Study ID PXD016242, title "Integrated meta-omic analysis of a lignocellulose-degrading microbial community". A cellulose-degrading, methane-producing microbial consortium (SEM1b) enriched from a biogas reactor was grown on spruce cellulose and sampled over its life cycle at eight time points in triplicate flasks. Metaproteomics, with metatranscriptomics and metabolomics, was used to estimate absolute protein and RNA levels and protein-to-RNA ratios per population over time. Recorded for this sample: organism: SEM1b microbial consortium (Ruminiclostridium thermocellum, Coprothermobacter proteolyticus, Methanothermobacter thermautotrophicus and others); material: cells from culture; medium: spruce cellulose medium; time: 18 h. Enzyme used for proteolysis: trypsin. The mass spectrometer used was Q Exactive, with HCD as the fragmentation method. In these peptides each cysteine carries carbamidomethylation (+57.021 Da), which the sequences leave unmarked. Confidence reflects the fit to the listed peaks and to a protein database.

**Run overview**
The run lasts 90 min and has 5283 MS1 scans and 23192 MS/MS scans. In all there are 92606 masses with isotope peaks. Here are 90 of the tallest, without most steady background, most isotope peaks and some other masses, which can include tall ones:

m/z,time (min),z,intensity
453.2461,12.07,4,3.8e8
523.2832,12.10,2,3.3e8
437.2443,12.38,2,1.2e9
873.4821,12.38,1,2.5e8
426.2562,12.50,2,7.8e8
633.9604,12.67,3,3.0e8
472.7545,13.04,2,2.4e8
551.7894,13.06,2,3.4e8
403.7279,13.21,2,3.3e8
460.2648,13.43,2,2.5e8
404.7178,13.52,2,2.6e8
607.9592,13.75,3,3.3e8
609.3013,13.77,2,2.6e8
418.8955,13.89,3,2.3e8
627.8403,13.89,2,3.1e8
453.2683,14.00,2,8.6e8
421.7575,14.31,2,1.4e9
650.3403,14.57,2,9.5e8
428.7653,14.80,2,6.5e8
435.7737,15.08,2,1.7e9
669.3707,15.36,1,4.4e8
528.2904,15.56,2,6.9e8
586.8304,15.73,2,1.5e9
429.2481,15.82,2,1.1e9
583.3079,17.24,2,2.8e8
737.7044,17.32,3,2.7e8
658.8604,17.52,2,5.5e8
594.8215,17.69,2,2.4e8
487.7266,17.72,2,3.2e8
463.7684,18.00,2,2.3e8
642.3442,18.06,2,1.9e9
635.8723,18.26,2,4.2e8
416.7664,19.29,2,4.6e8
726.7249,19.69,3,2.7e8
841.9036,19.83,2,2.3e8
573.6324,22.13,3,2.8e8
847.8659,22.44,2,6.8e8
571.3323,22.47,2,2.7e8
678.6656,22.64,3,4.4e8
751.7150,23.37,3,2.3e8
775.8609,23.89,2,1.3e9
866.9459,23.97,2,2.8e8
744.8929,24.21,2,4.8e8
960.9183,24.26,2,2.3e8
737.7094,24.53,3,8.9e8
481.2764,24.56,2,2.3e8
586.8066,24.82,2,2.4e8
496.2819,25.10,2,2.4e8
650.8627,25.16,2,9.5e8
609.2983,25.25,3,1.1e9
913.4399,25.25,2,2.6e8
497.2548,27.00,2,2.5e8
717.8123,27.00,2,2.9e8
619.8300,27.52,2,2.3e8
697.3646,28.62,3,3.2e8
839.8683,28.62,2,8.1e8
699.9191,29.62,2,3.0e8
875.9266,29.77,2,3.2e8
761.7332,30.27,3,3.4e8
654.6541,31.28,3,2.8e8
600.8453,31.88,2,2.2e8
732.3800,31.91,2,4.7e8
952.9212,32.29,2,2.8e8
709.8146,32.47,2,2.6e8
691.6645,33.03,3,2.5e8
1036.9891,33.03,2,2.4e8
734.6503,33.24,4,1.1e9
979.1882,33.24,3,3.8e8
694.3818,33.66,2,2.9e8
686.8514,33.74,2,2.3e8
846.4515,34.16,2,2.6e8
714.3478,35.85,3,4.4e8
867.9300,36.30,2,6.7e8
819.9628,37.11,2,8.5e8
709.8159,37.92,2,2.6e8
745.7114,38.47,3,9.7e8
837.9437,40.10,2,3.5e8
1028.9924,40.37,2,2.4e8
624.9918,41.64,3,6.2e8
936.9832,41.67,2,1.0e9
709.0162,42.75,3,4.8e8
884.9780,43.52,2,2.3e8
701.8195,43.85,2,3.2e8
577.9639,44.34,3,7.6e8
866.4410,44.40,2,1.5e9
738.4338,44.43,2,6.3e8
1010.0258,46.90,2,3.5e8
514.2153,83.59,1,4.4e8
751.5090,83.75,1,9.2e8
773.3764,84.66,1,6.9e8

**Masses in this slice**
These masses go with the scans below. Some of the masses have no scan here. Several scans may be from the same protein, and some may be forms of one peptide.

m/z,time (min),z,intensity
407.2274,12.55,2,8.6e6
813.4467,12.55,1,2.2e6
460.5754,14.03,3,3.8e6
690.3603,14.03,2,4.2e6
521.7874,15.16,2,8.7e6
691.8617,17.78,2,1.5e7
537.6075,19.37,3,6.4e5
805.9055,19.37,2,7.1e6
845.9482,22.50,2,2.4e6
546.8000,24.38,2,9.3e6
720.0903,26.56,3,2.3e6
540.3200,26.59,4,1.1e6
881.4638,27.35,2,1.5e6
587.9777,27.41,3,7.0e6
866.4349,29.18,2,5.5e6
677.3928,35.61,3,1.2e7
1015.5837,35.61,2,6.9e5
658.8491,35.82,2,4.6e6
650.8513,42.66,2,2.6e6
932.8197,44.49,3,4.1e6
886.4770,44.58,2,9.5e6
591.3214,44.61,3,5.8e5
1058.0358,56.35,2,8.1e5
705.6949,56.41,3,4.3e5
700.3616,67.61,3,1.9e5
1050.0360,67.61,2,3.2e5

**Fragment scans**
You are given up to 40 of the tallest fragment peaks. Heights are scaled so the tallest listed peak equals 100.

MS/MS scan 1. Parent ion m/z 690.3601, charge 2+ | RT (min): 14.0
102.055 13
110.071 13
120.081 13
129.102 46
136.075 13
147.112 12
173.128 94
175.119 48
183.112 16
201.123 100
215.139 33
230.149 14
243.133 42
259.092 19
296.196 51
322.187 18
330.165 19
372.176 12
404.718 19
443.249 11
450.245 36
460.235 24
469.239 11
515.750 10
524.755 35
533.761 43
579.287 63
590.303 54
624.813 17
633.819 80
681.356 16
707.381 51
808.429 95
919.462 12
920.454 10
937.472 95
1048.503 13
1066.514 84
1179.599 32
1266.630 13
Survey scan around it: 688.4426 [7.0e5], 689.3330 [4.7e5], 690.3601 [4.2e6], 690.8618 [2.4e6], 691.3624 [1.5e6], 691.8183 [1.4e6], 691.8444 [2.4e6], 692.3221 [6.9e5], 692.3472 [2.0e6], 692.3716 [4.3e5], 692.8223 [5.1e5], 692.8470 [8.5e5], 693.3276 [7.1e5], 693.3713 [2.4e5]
Matched peaks: y(1) (175.119) | y(2) (322.187) | y(3) (450.245) | y(4) (579.287) | y(5) (707.381) | y(6) (808.429) | y(6)^2+ (404.718) | y(7) (937.472) | y(7)^2+ (469.239) | y(8) (1066.514) | y(8)^2+ (533.761) | y(9) (1179.599) | y(9)^2+ (590.303) | y(10) (1266.630) | y(10)^2+ (633.819) | b(2) (201.123) | b(4) (443.249) | y(7)-18 (919.462) | y(7)-17 (920.454) | y(7)-18^2+ (460.235) | y(8)-18 (1048.503) | y(8)-18^2+ (524.755) | y(10)-18^2+ (624.813) | b(2)-18 (183.112) | b(3)-18 (296.196) | a(2) (173.128) | precursor-18^2+ (681.356) | int(LE-28) (215.139) | int(TK) (230.149) | int(LE) (243.133) | int(EE) (259.092) | int(SLE) (330.165) | int(LEE) (372.176) | immonium E (102.055) | immonium F (120.081)
Potential peptides:
1. LSLEETKEQFR (99%)

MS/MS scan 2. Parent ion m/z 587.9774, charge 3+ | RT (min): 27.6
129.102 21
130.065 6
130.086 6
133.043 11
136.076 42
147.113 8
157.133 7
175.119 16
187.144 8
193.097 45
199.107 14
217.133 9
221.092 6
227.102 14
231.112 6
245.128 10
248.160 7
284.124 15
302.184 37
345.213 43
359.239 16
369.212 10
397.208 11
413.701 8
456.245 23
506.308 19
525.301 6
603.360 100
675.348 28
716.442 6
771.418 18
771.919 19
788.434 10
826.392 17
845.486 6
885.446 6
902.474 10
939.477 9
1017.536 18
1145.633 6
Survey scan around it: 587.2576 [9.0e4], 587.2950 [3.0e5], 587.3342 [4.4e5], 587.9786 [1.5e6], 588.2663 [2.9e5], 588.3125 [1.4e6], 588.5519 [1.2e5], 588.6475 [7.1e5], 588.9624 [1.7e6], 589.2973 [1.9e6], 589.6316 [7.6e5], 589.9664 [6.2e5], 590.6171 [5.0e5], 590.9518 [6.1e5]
Matched peaks: y(1) (175.119) | y(3) (359.239) | y(4) (506.308) | y(5) (603.360) | y(5)^2+ (302.184) | y(6) (716.442) | y(7) (845.486) | y(9) (1017.536) | y(10) (1145.633) | y(14)^2+ (771.418) | b(2) (221.092) | a(2) (193.097) | int(PE-28) (199.107) | int(PF-28) (217.133) | int(PE) (227.102) | int(PF) (245.128) | int(PEG) (284.124) | int(PEGL) (397.208) | int(PEGLK) (525.301) | immonium Y (136.076) | y(14)^2+ iso1 (771.919)
Potential peptides:
1. GYPEGLKGDEIPFLAR (99%)

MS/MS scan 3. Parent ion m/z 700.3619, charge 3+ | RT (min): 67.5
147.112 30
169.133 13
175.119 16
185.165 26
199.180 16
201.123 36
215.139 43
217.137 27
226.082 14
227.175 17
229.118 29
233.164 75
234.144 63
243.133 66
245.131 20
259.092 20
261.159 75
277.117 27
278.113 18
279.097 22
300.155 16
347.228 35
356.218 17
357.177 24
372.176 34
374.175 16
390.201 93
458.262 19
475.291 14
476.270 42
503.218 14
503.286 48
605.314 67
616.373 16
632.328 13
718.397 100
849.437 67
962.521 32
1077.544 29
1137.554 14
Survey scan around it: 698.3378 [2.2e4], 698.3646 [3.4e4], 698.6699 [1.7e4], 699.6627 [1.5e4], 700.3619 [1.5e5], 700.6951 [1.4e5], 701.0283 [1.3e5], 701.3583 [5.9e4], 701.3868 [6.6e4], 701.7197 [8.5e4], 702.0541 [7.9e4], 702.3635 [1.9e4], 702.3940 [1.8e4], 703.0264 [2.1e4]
Matched peaks: y(1) (147.112) | y(2) (234.144) | y(3) (347.228) | y(4) (476.270) | y(5) (605.314) | y(6) (718.397) | y(7) (849.437) | y(8) (962.521) | y(9) (1077.544) | b(2) (261.159) | b(3) (390.201) | b(4) (503.286) | b(5) (616.373) | b(9) (1137.554) | y(4)-18 (458.262) | a(2) (233.164) | a(4) (475.291) | int(IL-28) (199.180) | int(LS) (201.123) | int(EI-28) (215.139) | int(LM-28) (217.137) | int(IL) (227.175) | int(DL) (229.118) | int(EI) (243.133) | int(LM) (245.131) | int(EE) (259.092) | int(FE) (277.117) | int(NY) (278.113) | int(YD) (279.097) | int(EIL) (356.218) | int(LEN) (357.177) | int(LEE) (372.176) | int(MLE) (374.175) | int(MLEE) (503.218)
Potential peptides:
1. LFEILENYDLMLEELSK (99%)

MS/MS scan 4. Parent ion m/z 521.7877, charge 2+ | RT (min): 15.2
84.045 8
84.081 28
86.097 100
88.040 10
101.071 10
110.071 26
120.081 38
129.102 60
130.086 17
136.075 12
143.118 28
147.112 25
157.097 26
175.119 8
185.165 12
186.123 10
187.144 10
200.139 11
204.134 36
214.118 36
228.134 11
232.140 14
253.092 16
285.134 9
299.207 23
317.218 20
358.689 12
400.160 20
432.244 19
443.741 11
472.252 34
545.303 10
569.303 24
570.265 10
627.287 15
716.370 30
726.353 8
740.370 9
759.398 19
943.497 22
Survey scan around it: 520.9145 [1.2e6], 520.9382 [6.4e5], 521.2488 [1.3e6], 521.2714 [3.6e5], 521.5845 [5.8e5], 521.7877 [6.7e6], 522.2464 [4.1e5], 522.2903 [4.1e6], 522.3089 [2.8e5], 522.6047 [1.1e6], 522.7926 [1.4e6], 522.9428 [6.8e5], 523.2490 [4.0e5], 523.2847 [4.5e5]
Matched peaks: y(1) (147.112) | y(2) (204.134) | y(3) (317.218) | y(4) (432.244) | y(5) (569.303) | y(6) (716.370) | y(6)^2+ (358.689) | y(8)^2+ (443.741) | y(9) (943.497) | y(9)^2+ (472.252) | b(2) (157.097) | b(3) (214.118) | b(7) (726.353) | y(1)-17 (130.086) | y(3)-18 (299.207) | a(2) (129.102) | a(3) (186.123) | int(GGI) (228.134) | int(HD) (253.092) | int(FH) (285.134) | int(FHD) (400.160) | immonium K-17 (84.081) | immonium L/I (86.097) | immonium D (88.040) | immonium H (110.071) | immonium F (120.081)
Potential peptides:
1. VGGIFHDIGK (99%)

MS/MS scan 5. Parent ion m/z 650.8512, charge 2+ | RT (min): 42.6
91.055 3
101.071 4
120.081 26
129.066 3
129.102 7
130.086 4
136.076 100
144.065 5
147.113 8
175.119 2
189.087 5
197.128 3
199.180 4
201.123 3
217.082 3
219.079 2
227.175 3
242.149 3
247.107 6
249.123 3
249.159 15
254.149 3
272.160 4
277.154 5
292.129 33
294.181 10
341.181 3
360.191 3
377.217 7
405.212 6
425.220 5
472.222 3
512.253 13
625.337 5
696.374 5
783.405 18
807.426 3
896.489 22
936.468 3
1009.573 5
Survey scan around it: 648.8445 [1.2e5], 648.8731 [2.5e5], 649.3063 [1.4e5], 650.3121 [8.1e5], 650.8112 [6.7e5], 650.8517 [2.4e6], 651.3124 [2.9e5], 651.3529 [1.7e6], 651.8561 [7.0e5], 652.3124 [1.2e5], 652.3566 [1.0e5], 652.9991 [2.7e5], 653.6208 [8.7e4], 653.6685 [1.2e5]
Matched peaks: y(1) (147.113) | y(2) (294.181) | y(3) (425.220) | y(4) (512.253) | y(5) (625.337) | y(6) (696.374) | y(7) (783.405) | y(8) (896.489) | y(9) (1009.573) | b(2) (129.066) | b(3) (292.129) | b(4) (405.212) | y(1)-18 (129.102) | y(1)-17 (130.086) | y(2)-17 (277.154) | a(2) (101.071) | a(4) (377.217) | int(IL-28) (199.180) | int(LS) (201.123) | int(SM) (219.079) | int(IL) (227.175) | int(LSA-18) (254.149) | int(LSA) (272.160) | immonium F (120.081) | immonium Y (136.076)
Potential peptides:
1. GAYILSAISMFK (99%)

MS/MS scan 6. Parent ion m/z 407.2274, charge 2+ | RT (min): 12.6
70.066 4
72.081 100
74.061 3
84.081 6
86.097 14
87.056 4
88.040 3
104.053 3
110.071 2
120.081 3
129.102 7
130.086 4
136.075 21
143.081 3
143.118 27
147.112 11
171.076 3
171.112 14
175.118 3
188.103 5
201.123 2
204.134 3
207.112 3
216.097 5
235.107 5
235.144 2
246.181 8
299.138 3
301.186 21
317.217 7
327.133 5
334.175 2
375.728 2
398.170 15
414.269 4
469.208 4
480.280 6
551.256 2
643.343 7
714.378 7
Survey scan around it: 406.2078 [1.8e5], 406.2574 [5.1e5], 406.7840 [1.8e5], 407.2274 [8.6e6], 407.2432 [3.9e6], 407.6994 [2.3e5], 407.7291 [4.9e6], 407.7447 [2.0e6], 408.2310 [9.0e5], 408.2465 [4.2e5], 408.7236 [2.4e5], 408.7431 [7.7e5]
Matched peaks: y(1) (147.112) | y(2) (246.181) | y(3) (317.217) | y(4) (480.280) | y(5) (643.343) | y(6) (714.378) | b(2) (171.112) | b(3) (334.175) | y(1)-18 (129.102) | y(1)-17 (130.086) | a(2) (143.118) | int(AY-28) (207.112) | int(AY) (235.107) | int(YY-28) (299.138) | int(YY) (327.133) | int(AYY) (398.170) | int(AYYA) (469.208) | immonium V (72.081) | immonium K-17 (84.081) | immonium Y (136.075)
Potential peptides:
1. VAYYAVK (99%)

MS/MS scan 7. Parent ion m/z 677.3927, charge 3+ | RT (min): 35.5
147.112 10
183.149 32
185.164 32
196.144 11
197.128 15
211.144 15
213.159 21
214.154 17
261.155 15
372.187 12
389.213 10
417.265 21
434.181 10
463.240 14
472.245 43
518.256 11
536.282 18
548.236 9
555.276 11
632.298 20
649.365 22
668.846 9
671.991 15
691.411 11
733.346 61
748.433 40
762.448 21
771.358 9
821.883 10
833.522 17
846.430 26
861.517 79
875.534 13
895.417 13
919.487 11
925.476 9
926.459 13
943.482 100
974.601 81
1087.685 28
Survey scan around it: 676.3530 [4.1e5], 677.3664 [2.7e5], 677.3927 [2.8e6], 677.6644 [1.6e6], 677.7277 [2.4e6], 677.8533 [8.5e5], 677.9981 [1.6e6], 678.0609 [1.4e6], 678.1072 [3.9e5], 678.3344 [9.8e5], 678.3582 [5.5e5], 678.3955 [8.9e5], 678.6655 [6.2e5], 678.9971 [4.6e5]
Matched peaks: y(1) (147.112) | y(2) (261.155) | y(3) (389.213) | y(4) (518.256) | y(5) (632.298) | y(6) (733.346) | y(7) (846.430) | y(8) (943.482) | y(8)^2+ (472.245) | b(2) (213.159) | b(6) (691.411) | b(7) (748.433) | b(8) (861.517) | b(9) (974.601) | b(10) (1087.685) | y(3)-17 (372.187) | y(8)-18 (925.476) | y(8)-17 (926.459) | y(8)-18^2+ (463.240) | a(2) (185.164) | a(8) (833.522) | int(LP-28) (183.149) | int(LP) (211.144) | int(PLTNE) (555.276)
Potential peptides:
1. VLLLDHGIILPLTNEQNK (99%)

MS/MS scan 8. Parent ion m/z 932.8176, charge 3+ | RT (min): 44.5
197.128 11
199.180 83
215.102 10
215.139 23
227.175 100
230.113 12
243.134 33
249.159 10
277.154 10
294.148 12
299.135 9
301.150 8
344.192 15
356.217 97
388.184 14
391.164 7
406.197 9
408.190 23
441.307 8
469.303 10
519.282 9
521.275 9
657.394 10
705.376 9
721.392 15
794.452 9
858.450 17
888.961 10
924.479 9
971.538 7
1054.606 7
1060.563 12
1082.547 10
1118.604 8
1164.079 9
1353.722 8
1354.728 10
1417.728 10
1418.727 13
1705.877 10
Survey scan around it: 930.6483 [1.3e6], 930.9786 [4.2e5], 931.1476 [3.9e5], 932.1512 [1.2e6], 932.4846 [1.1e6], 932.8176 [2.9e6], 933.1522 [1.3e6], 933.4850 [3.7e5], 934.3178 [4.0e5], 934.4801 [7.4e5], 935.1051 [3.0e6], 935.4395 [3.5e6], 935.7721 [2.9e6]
Matched peaks: y(2) (294.148) | y(3) (408.190) | y(4) (521.275) | y(6) (721.392) | y(7) (858.450) | y(8) (971.538) | y(9) (1118.604) | y(12) (1418.727) | y(15) (1705.877) | y(16)^2+ (888.961) | y(17)^2+ (924.479) | y(20)^2+ (1082.547) | y(21)^2+ (1164.079) | b(2) (227.175) | b(3) (356.217) | b(4) (469.303) | y(3)-64 (344.192) | y(3)-17 (391.164) | y(6)-64 (657.394) | y(7)-64 (794.452) | y(9)-64 (1054.606) | a(2) (199.180) | a(4) (441.307) | int(LE-28) (215.139) | int(TQ) (230.113) | int(LE) (243.134) | int(IY-28) (249.159) | int(IY) (277.154) | int(TQA) (301.150) | int(STQA) (388.184) | int(EIY) (406.197) | int(LEIY) (519.282)
Potential peptides:
1. LLEIYSTQAASSIN(+0.98)NAFLHSLINM(+15.99)K isolated at M+1 (45%)
2. LLEIYSTQAASSINN(+0.98)AFLHSLINM(+15.99)K isolated at M+1 (40%)

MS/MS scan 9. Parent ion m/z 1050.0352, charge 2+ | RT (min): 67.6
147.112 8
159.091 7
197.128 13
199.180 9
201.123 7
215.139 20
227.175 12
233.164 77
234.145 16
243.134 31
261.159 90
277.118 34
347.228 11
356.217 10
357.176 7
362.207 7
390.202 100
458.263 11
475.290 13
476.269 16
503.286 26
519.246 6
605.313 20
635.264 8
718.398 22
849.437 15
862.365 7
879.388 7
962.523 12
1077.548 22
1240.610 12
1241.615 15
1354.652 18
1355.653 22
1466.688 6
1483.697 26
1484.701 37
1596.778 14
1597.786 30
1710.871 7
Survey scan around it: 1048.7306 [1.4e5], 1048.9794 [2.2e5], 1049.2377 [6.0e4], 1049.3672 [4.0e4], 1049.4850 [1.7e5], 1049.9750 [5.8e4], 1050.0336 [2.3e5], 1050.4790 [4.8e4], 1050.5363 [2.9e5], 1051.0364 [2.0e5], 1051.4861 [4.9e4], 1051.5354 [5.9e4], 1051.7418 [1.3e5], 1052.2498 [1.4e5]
The same neutral mass as scan 3, in a different charge state and at about the same time. Recurring here: that scan's y(2), y(3), y(4), y(5), y(6), y(7), y(8) and y(9).
Matched peaks: y(1) (147.112) | y(2) (234.145) | y(3) (347.228) | y(4) (476.269) | y(5) (605.313) | y(6) (718.398) | y(7) (849.437) | y(8) (962.523) | y(9) (1077.548) | y(10) (1240.610) | y(11) (1354.652) | y(12) (1483.697) | y(13) (1596.778) | b(2) (261.159) | b(3) (390.202) | b(4) (503.286) | y(4)-18 (458.263) | a(2) (233.164) | a(3) (362.207) | a(4) (475.290) | int(IL-28) (199.180) | int(LS) (201.123) | int(EI-28) (215.139) | int(IL) (227.175) | int(EI) (243.134) | int(FE) (277.118) | int(EIL) (356.217) | int(LEN) (357.176) | y(10) iso1 (1241.615) | y(11) iso1 (1355.653) | y(12) iso1 (1484.701)
Potential peptides:
1. LFEILENYDLMLEELSK (99%)

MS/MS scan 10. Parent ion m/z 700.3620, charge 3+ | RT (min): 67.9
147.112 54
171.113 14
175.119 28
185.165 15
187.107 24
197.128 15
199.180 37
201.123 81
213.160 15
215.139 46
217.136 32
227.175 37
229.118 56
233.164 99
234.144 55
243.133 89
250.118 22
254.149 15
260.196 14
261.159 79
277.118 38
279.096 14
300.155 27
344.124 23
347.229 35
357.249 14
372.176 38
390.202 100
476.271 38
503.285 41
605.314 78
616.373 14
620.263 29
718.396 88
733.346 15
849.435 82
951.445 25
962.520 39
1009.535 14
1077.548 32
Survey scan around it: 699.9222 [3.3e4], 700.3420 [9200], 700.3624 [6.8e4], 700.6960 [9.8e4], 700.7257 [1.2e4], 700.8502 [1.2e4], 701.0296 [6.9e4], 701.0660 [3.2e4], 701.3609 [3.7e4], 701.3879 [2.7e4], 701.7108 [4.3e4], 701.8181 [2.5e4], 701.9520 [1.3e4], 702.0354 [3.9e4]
Same precursor as scan 3 and at about the same time. Recurring here: that scan's y(2), y(3), y(4), y(5), y(6), y(7), y(8) and y(9).
Matched peaks: y(1) (147.112) | y(2) (234.144) | y(3) (347.229) | y(4) (476.271) | y(5) (605.314) | y(6) (718.396) | y(7) (849.435) | y(8) (962.520) | y(9) (1077.548) | b(2) (261.159) | b(3) (390.202) | b(4) (503.285) | b(5) (616.373) | y(12)-18^2+ (733.346) | a(2) (233.164) | int(IL-28) (199.180) | int(LS) (201.123) | int(EI-28) (215.139) | int(IL) (227.175) | int(DL) (229.118) | int(EI) (243.133) | int(FE) (277.118) | int(YD) (279.096) | int(LEE) (372.176)
Potential peptides:
1. LFEILENYDLMLEELSK (99%)

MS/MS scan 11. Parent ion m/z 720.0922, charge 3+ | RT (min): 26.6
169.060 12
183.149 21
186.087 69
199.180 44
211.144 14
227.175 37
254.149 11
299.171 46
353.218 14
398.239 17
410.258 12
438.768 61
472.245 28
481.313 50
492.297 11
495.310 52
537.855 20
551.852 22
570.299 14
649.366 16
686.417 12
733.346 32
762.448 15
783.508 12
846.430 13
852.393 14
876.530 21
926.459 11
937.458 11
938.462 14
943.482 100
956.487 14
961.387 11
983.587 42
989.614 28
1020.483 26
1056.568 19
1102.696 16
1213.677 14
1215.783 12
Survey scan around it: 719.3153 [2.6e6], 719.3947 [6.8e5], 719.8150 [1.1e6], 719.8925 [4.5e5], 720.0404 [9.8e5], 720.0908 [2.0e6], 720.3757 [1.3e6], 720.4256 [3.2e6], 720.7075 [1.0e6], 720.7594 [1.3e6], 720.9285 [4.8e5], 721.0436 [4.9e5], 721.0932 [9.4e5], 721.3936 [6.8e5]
Against scan 7, the neutral mass is about 128.10 Da heavier. Recurring here: that scan's y(6), y(7), y(8) and y(8)^2+. Shifted by that mass: that scan's b(7) to 876.530 (b(8) here), b(8) to 989.614 (b(9) here), b(9) to 1102.696 (b(10) here), b(10) to 1215.783 (b(11) here).
Matched peaks: y(6) (733.346) | y(7) (846.430) | y(8) (943.482) | y(8)^2+ (472.245) | y(9) (1056.568) | b(7)^2+ (410.258) | b(8) (876.530) | b(8)^2+ (438.768) | b(9) (989.614) | b(9)^2+ (495.310) | b(10) (1102.696) | b(10)^2+ (551.852) | b(11) (1215.783) | y(8)-17 (926.459) | b(2)-17 (211.144) | int(LL-28) (199.180) | int(LL) (227.175)
Potential peptides:
1. KVLLLDHGIILPLTNEQNK (90%)
Apparently also in the isolation window: ANIVVATIQNNPAMEM(+15.99)GIQK (3+, m/z 720.04): b(2) (186.087) | b(3) (299.171) | b(4) (398.239) | y(7) (852.393) | y(9) (1020.483)

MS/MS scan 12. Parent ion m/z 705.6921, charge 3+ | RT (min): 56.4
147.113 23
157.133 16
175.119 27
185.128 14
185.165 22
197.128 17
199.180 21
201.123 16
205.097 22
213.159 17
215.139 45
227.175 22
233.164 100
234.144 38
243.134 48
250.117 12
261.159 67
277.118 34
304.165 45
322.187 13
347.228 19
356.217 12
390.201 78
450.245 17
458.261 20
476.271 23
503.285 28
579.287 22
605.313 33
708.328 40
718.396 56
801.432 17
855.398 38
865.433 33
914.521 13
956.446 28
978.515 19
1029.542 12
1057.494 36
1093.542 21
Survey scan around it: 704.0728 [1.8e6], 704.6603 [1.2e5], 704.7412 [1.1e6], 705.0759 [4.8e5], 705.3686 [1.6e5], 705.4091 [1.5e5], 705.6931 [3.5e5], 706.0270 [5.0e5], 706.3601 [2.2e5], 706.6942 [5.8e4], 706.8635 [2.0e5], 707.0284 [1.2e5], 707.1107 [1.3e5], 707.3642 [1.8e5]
Against scan 10, this peptide measures about 15.99 Da heavier. Recurring here: that scan's b(3), b(4), y(1), y(2), y(3), y(4), y(5) and y(6). Moved by the same mass: scan 10's y(7) to 865.433, y(8) to 978.515, y(9) to 1093.542.
Matched peaks: y(1) (147.113) | y(2) (234.144) | y(3) (347.228) | y(4) (476.271) | y(5) (605.313) | y(6) (718.396) | y(7) (865.433) | y(8) (978.515) | y(9) (1093.542) | b(2) (261.159) | b(3) (390.201) | b(4) (503.285) | y(4)-18 (458.261) | y(7)-64 (801.432) | y(8)-64 (914.521) | y(9)-64 (1029.542) | a(2) (233.164) | int(IL-28) (199.180) | int(LS) (201.123) | int(EI-28) (215.139) | int(IL) (227.175) | int(EI) (243.134) | int(FE) (277.118) | int(EIL) (356.217)
Potential peptides:
1. LFEILENYDLM(+15.99)LEELSK (99%)

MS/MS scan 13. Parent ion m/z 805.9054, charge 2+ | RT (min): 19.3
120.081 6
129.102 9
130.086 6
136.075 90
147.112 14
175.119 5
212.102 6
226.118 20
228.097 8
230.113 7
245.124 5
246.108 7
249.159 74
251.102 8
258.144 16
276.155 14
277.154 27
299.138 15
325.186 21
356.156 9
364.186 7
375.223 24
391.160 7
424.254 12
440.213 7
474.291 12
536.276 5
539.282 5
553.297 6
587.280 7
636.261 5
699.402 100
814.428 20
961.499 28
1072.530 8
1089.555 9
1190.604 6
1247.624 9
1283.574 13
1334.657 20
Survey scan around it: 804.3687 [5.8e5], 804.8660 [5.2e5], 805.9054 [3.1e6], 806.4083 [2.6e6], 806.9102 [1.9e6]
Matched peaks: y(1) (147.112) | y(2) (276.155) | y(3) (375.223) | y(4) (474.291) | y(6) (699.402) | y(7) (814.428) | y(8) (961.499) | y(9) (1089.555) | y(10) (1190.604) | y(11) (1247.624) | y(12) (1334.657) | b(2) (277.154) | b(3) (364.186) | y(1)-18 (129.102) | y(1)-17 (130.086) | y(2)-18 (258.144) | y(9)-17 (1072.530) | y(9)-18^2+ (536.276) | a(2) (249.159) | int(TQ-18) (212.102) | int(PQ) (226.118) | int(SGT-18) (228.097) | int(TQ) (230.113) | int(SGT) (246.108) | int(YS) (251.102) | int(PQV) (325.186) | int(QFD) (391.160) | int(PQVV) (424.254) | int(DPQV) (440.213) | int(PQVVE) (553.297) | immonium F (120.081) | immonium Y (136.075)
Potential peptides:
1. LYSGTQFDPQVVEK (99%)

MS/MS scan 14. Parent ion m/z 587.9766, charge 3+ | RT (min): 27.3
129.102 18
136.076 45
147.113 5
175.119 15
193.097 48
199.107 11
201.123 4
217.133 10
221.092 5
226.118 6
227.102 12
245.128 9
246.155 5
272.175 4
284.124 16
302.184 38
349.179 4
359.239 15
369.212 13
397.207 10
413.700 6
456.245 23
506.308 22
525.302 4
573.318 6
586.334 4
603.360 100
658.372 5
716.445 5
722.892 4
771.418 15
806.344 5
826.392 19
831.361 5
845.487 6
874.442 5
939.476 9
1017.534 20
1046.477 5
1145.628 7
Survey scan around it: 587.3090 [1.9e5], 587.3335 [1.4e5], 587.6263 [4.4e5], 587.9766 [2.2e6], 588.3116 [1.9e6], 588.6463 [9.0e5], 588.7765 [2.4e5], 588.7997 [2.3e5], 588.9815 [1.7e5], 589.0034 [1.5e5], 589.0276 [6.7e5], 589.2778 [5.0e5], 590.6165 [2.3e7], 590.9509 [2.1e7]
Same precursor as scan 2 and at about the same time. Shared peaks include that scan's y(4), y(5), y(5)^2+, y(6), y(7), y(9), y(10) and y(14)^2+.
Matched peaks: y(1) (175.119) | y(2) (246.155) | y(3) (359.239) | y(4) (506.308) | y(5) (603.360) | y(5)^2+ (302.184) | y(6) (716.445) | y(7) (845.487) | y(9) (1017.534) | y(10) (1145.628) | y(10)^2+ (573.318) | y(12)^2+ (658.372) | y(13)^2+ (722.892) | y(14)^2+ (771.418) | b(2) (221.092) | b(10) (1046.477) | y(5)-17 (586.334) | a(2) (193.097) | int(PE-28) (199.107) | int(PF-28) (217.133) | int(PE) (227.102) | int(PF) (245.128) | int(PEG) (284.124) | int(PEGL) (397.207) | int(PEGLK) (525.302) | immonium Y (136.076)
Potential peptides:
1. GYPEGLKGDEIPFLAR (99%)

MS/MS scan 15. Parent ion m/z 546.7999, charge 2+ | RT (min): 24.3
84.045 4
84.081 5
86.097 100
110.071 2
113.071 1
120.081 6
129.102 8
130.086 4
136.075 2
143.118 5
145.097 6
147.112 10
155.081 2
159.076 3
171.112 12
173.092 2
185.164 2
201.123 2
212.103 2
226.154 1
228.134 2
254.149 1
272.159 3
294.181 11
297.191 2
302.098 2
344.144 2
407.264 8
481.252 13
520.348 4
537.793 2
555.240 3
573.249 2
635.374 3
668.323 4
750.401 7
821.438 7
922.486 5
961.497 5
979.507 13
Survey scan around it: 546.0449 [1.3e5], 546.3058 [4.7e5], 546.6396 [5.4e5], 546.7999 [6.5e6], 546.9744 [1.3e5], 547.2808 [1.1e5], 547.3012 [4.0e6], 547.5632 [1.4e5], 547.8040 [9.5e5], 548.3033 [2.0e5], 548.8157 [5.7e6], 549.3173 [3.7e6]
Matched peaks: y(1) (147.112) | y(2) (294.181) | y(3) (407.264) | y(4) (520.348) | y(5) (635.374) | y(6) (750.401) | y(7) (821.438) | y(8) (922.486) | y(9) (979.507) | b(2) (171.112) | b(3) (272.159) | b(6) (573.249) | y(1)-18 (129.102) | y(1)-17 (130.086) | y(9)-18 (961.497) | y(9)-18^2+ (481.252) | b(3)-18 (254.149) | b(6)-18 (555.240) | b(7)-18 (668.323) | a(2) (143.118) | precursor-18^2+ (537.793) | int(TA-28) (145.097) | int(TA-18) (155.081) | int(GT) (159.076) | int(TA) (173.092) | int(ADD) (302.098) | int(DDI) (344.144) | immonium K-17 (84.081) | immonium L/I (86.097) | immonium F (120.081)
Potential peptides:
1. IGTADDILFK (99%)

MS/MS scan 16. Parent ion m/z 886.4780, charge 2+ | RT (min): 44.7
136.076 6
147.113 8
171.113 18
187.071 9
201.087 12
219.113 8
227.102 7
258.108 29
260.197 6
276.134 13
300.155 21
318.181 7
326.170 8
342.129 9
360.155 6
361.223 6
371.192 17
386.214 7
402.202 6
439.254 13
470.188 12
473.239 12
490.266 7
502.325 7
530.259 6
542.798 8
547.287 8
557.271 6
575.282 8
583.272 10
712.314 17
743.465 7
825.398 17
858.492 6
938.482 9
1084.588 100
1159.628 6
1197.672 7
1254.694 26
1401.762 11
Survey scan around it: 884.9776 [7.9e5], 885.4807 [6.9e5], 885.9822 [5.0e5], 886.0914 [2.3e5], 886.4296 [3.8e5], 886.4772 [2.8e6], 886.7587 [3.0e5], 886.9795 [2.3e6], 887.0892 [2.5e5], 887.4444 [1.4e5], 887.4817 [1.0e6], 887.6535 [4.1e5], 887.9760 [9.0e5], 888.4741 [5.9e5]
Matched peaks: y(1) (147.113) | y(2) (260.197) | y(4) (502.325) | y(6) (743.465) | y(7) (858.492) | y(9) (1084.588) | y(9)^2+ (542.798) | y(10) (1197.672) | y(11) (1254.694) | y(12) (1401.762) | b(2) (171.113) | b(3) (300.155) | b(4) (371.192) | b(6) (575.282) | b(6)-18 (557.271) | a(6) (547.287) | int(GE) (187.071) | int(EA) (201.087) | int(AF) (219.113) | int(PE) (227.102) | int(GEA) (258.108) | int(AFG) (276.134) | int(FGL) (318.181) | int(PED) (342.129) | int(PEDQ) (470.188) | int(PEDQL) (583.272) | int(PEDQLE) (712.314)
Potential peptides:
1. LGEAFGLPEDQLELLK (99%)

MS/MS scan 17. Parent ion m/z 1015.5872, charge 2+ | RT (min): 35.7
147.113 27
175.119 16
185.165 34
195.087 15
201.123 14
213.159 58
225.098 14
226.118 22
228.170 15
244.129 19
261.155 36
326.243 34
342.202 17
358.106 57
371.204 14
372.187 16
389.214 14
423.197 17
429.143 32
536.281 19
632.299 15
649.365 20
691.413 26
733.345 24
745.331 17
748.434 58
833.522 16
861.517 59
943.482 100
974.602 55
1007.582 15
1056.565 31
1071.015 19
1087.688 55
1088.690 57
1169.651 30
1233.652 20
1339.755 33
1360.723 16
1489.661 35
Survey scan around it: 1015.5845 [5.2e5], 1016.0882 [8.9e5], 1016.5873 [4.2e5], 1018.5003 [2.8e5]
Same neutral mass as scan 7, at another charge and at about the same time. Recurring here: scan 7's b(9), b(10), y(1), y(2), y(3), y(5), y(6) and y(8).
Matched peaks: y(1) (147.113) | y(2) (261.155) | y(3) (389.214) | y(5) (632.299) | y(6) (733.345) | y(8) (943.482) | y(9) (1056.565) | y(10) (1169.651) | y(12) (1339.755) | b(2) (213.159) | b(3) (326.243) | b(6) (691.413) | b(7) (748.434) | b(8) (861.517) | b(9) (974.602) | b(10) (1087.688) | y(2)-17 (244.129) | y(3)-18 (371.204) | y(3)-17 (372.187) | a(2) (185.165) | a(8) (833.522) | int(HG) (195.087) | int(LLD) (342.202) | int(LDHG) (423.197) | b(10) iso1 (1088.690)
Potential peptides:
1. VLLLDHGIILPLTNEQNK (99%)

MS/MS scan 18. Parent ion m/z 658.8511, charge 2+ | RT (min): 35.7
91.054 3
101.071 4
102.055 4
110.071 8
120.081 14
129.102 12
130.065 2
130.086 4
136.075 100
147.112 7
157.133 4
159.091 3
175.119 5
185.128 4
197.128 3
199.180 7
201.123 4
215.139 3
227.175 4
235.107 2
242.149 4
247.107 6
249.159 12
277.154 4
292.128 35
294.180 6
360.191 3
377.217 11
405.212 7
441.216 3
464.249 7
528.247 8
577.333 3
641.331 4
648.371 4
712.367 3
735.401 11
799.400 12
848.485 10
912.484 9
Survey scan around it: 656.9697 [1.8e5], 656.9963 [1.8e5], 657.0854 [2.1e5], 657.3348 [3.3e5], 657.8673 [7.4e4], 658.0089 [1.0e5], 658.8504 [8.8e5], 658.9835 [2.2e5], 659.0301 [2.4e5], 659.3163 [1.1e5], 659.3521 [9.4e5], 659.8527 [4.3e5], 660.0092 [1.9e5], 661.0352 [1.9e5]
Relative to scan 5, this peptide measures about 16.00 Da heavier. Recurring here: that scan's b(3), b(4), y(1) and y(2). Shifted by that mass: scan 5's y(3) to 441.216, y(4) to 528.247, y(5) to 641.331, y(6) to 712.367, y(7) to 799.400.
Matched peaks: y(1) (147.112) | y(2) (294.180) | y(3) (441.216) | y(4) (528.247) | y(5) (641.331) | y(6) (712.367) | y(7) (799.400) | y(8) (912.484) | b(3) (292.128) | b(4) (405.212) | y(1)-18 (129.102) | y(1)-17 (130.086) | y(2)-17 (277.154) | y(4)-64 (464.249) | y(5)-64 (577.333) | y(6)-64 (648.371) | y(7)-64 (735.401) | y(8)-64 (848.485) | a(2) (101.071) | a(4) (377.217) | int(AI-28) (157.133) | int(AI) (185.128) | int(IL-28) (199.180) | int(LS) (201.123) | int(IL) (227.175) | int(AY) (235.107) | immonium F (120.081) | immonium Y (136.075)
Potential peptides:
1. GAYILSAISM(+15.99)FK (99%)

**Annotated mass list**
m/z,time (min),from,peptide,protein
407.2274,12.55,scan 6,VAYYAVK,Stage 0 sporulation protein A homolog (A3DDD1)
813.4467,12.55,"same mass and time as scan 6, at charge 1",VAYYAVK,Stage 0 sporulation protein A homolog (A3DDD1)
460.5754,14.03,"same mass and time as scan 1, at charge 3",LSLEETKEQFR,Stage 0 sporulation protein A homolog (A3DDD1)
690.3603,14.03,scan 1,LSLEETKEQFR,Stage 0 sporulation protein A homolog (A3DDD1)
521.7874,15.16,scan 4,VGGIFHDIGK,Stage 0 sporulation protein A homolog (A3DDD1)
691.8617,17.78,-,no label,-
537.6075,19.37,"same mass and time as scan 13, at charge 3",LYSGTQFDPQVVEK,Stage 0 sporulation protein A homolog (A3DDD1)
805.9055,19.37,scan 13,LYSGTQFDPQVVEK,Stage 0 sporulation protein A homolog (A3DDD1)
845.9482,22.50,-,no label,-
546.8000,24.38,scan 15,IGTADDILFK,Stage 0 sporulation protein A homolog (A3DDD1)
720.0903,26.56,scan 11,KVLLLDHGIILPLTNEQNK,Stage 0 sporulation protein A homolog (A3DDD1)
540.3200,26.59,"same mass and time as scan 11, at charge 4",KVLLLDHGIILPLTNEQNK,Stage 0 sporulation protein A homolog (A3DDD1)
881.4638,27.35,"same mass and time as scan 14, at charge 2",GYPEGLKGDEIPFLAR,Stage 0 sporulation protein A homolog (A3DDD1)
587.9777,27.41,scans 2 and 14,GYPEGLKGDEIPFLAR,Stage 0 sporulation protein A homolog (A3DDD1)
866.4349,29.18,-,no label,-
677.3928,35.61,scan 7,VLLLDHGIILPLTNEQNK,Stage 0 sporulation protein A homolog (A3DDD1)
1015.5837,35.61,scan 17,VLLLDHGIILPLTNEQNK,Stage 0 sporulation protein A homolog (A3DDD1)
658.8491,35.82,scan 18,GAYILSAISM(+15.99)FK,Stage 0 sporulation protein A homolog (A3DDD1)
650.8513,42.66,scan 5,GAYILSAISMFK,Stage 0 sporulation protein A homolog (A3DDD1)
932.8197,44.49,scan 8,LLEIYSTQAASSIN(+0.98)NAFLHSLINM(+15.99)K isolated at M+1 (uncertain),Stage 0 sporulation protein A homolog (A3DDD1)
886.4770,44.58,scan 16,LGEAFGLPEDQLELLK,Stage 0 sporulation protein A homolog (A3DDD1)
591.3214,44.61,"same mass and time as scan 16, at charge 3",LGEAFGLPEDQLELLK,Stage 0 sporulation protein A homolog (A3DDD1)
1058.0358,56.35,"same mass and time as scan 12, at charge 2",LFEILENYDLM(+15.99)LEELSK,Stage 0 sporulation protein A homolog (A3DDD1)
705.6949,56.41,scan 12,LFEILENYDLM(+15.99)LEELSK,Stage 0 sporulation protein A homolog (A3DDD1)
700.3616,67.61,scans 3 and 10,LFEILENYDLMLEELSK,Stage 0 sporulation protein A homolog (A3DDD1)
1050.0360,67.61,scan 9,LFEILENYDLMLEELSK,Stage 0 sporulation protein A homolog (A3DDD1)

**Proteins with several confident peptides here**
- Scans 1, 2, 3, 4, 5, 6, 7, 8, 9, 10, 11, 12, 13, 14, 15, 16, 17 and 18: 12 peptides of Stage 0 sporulation protein A homolog (Cthe_0725, A3DDD1, Acetivibrio thermocellus). These scans cover residues 229-247, 265-289, 329-371, 390-401, 418-433 and 454-495 of its 498 residues.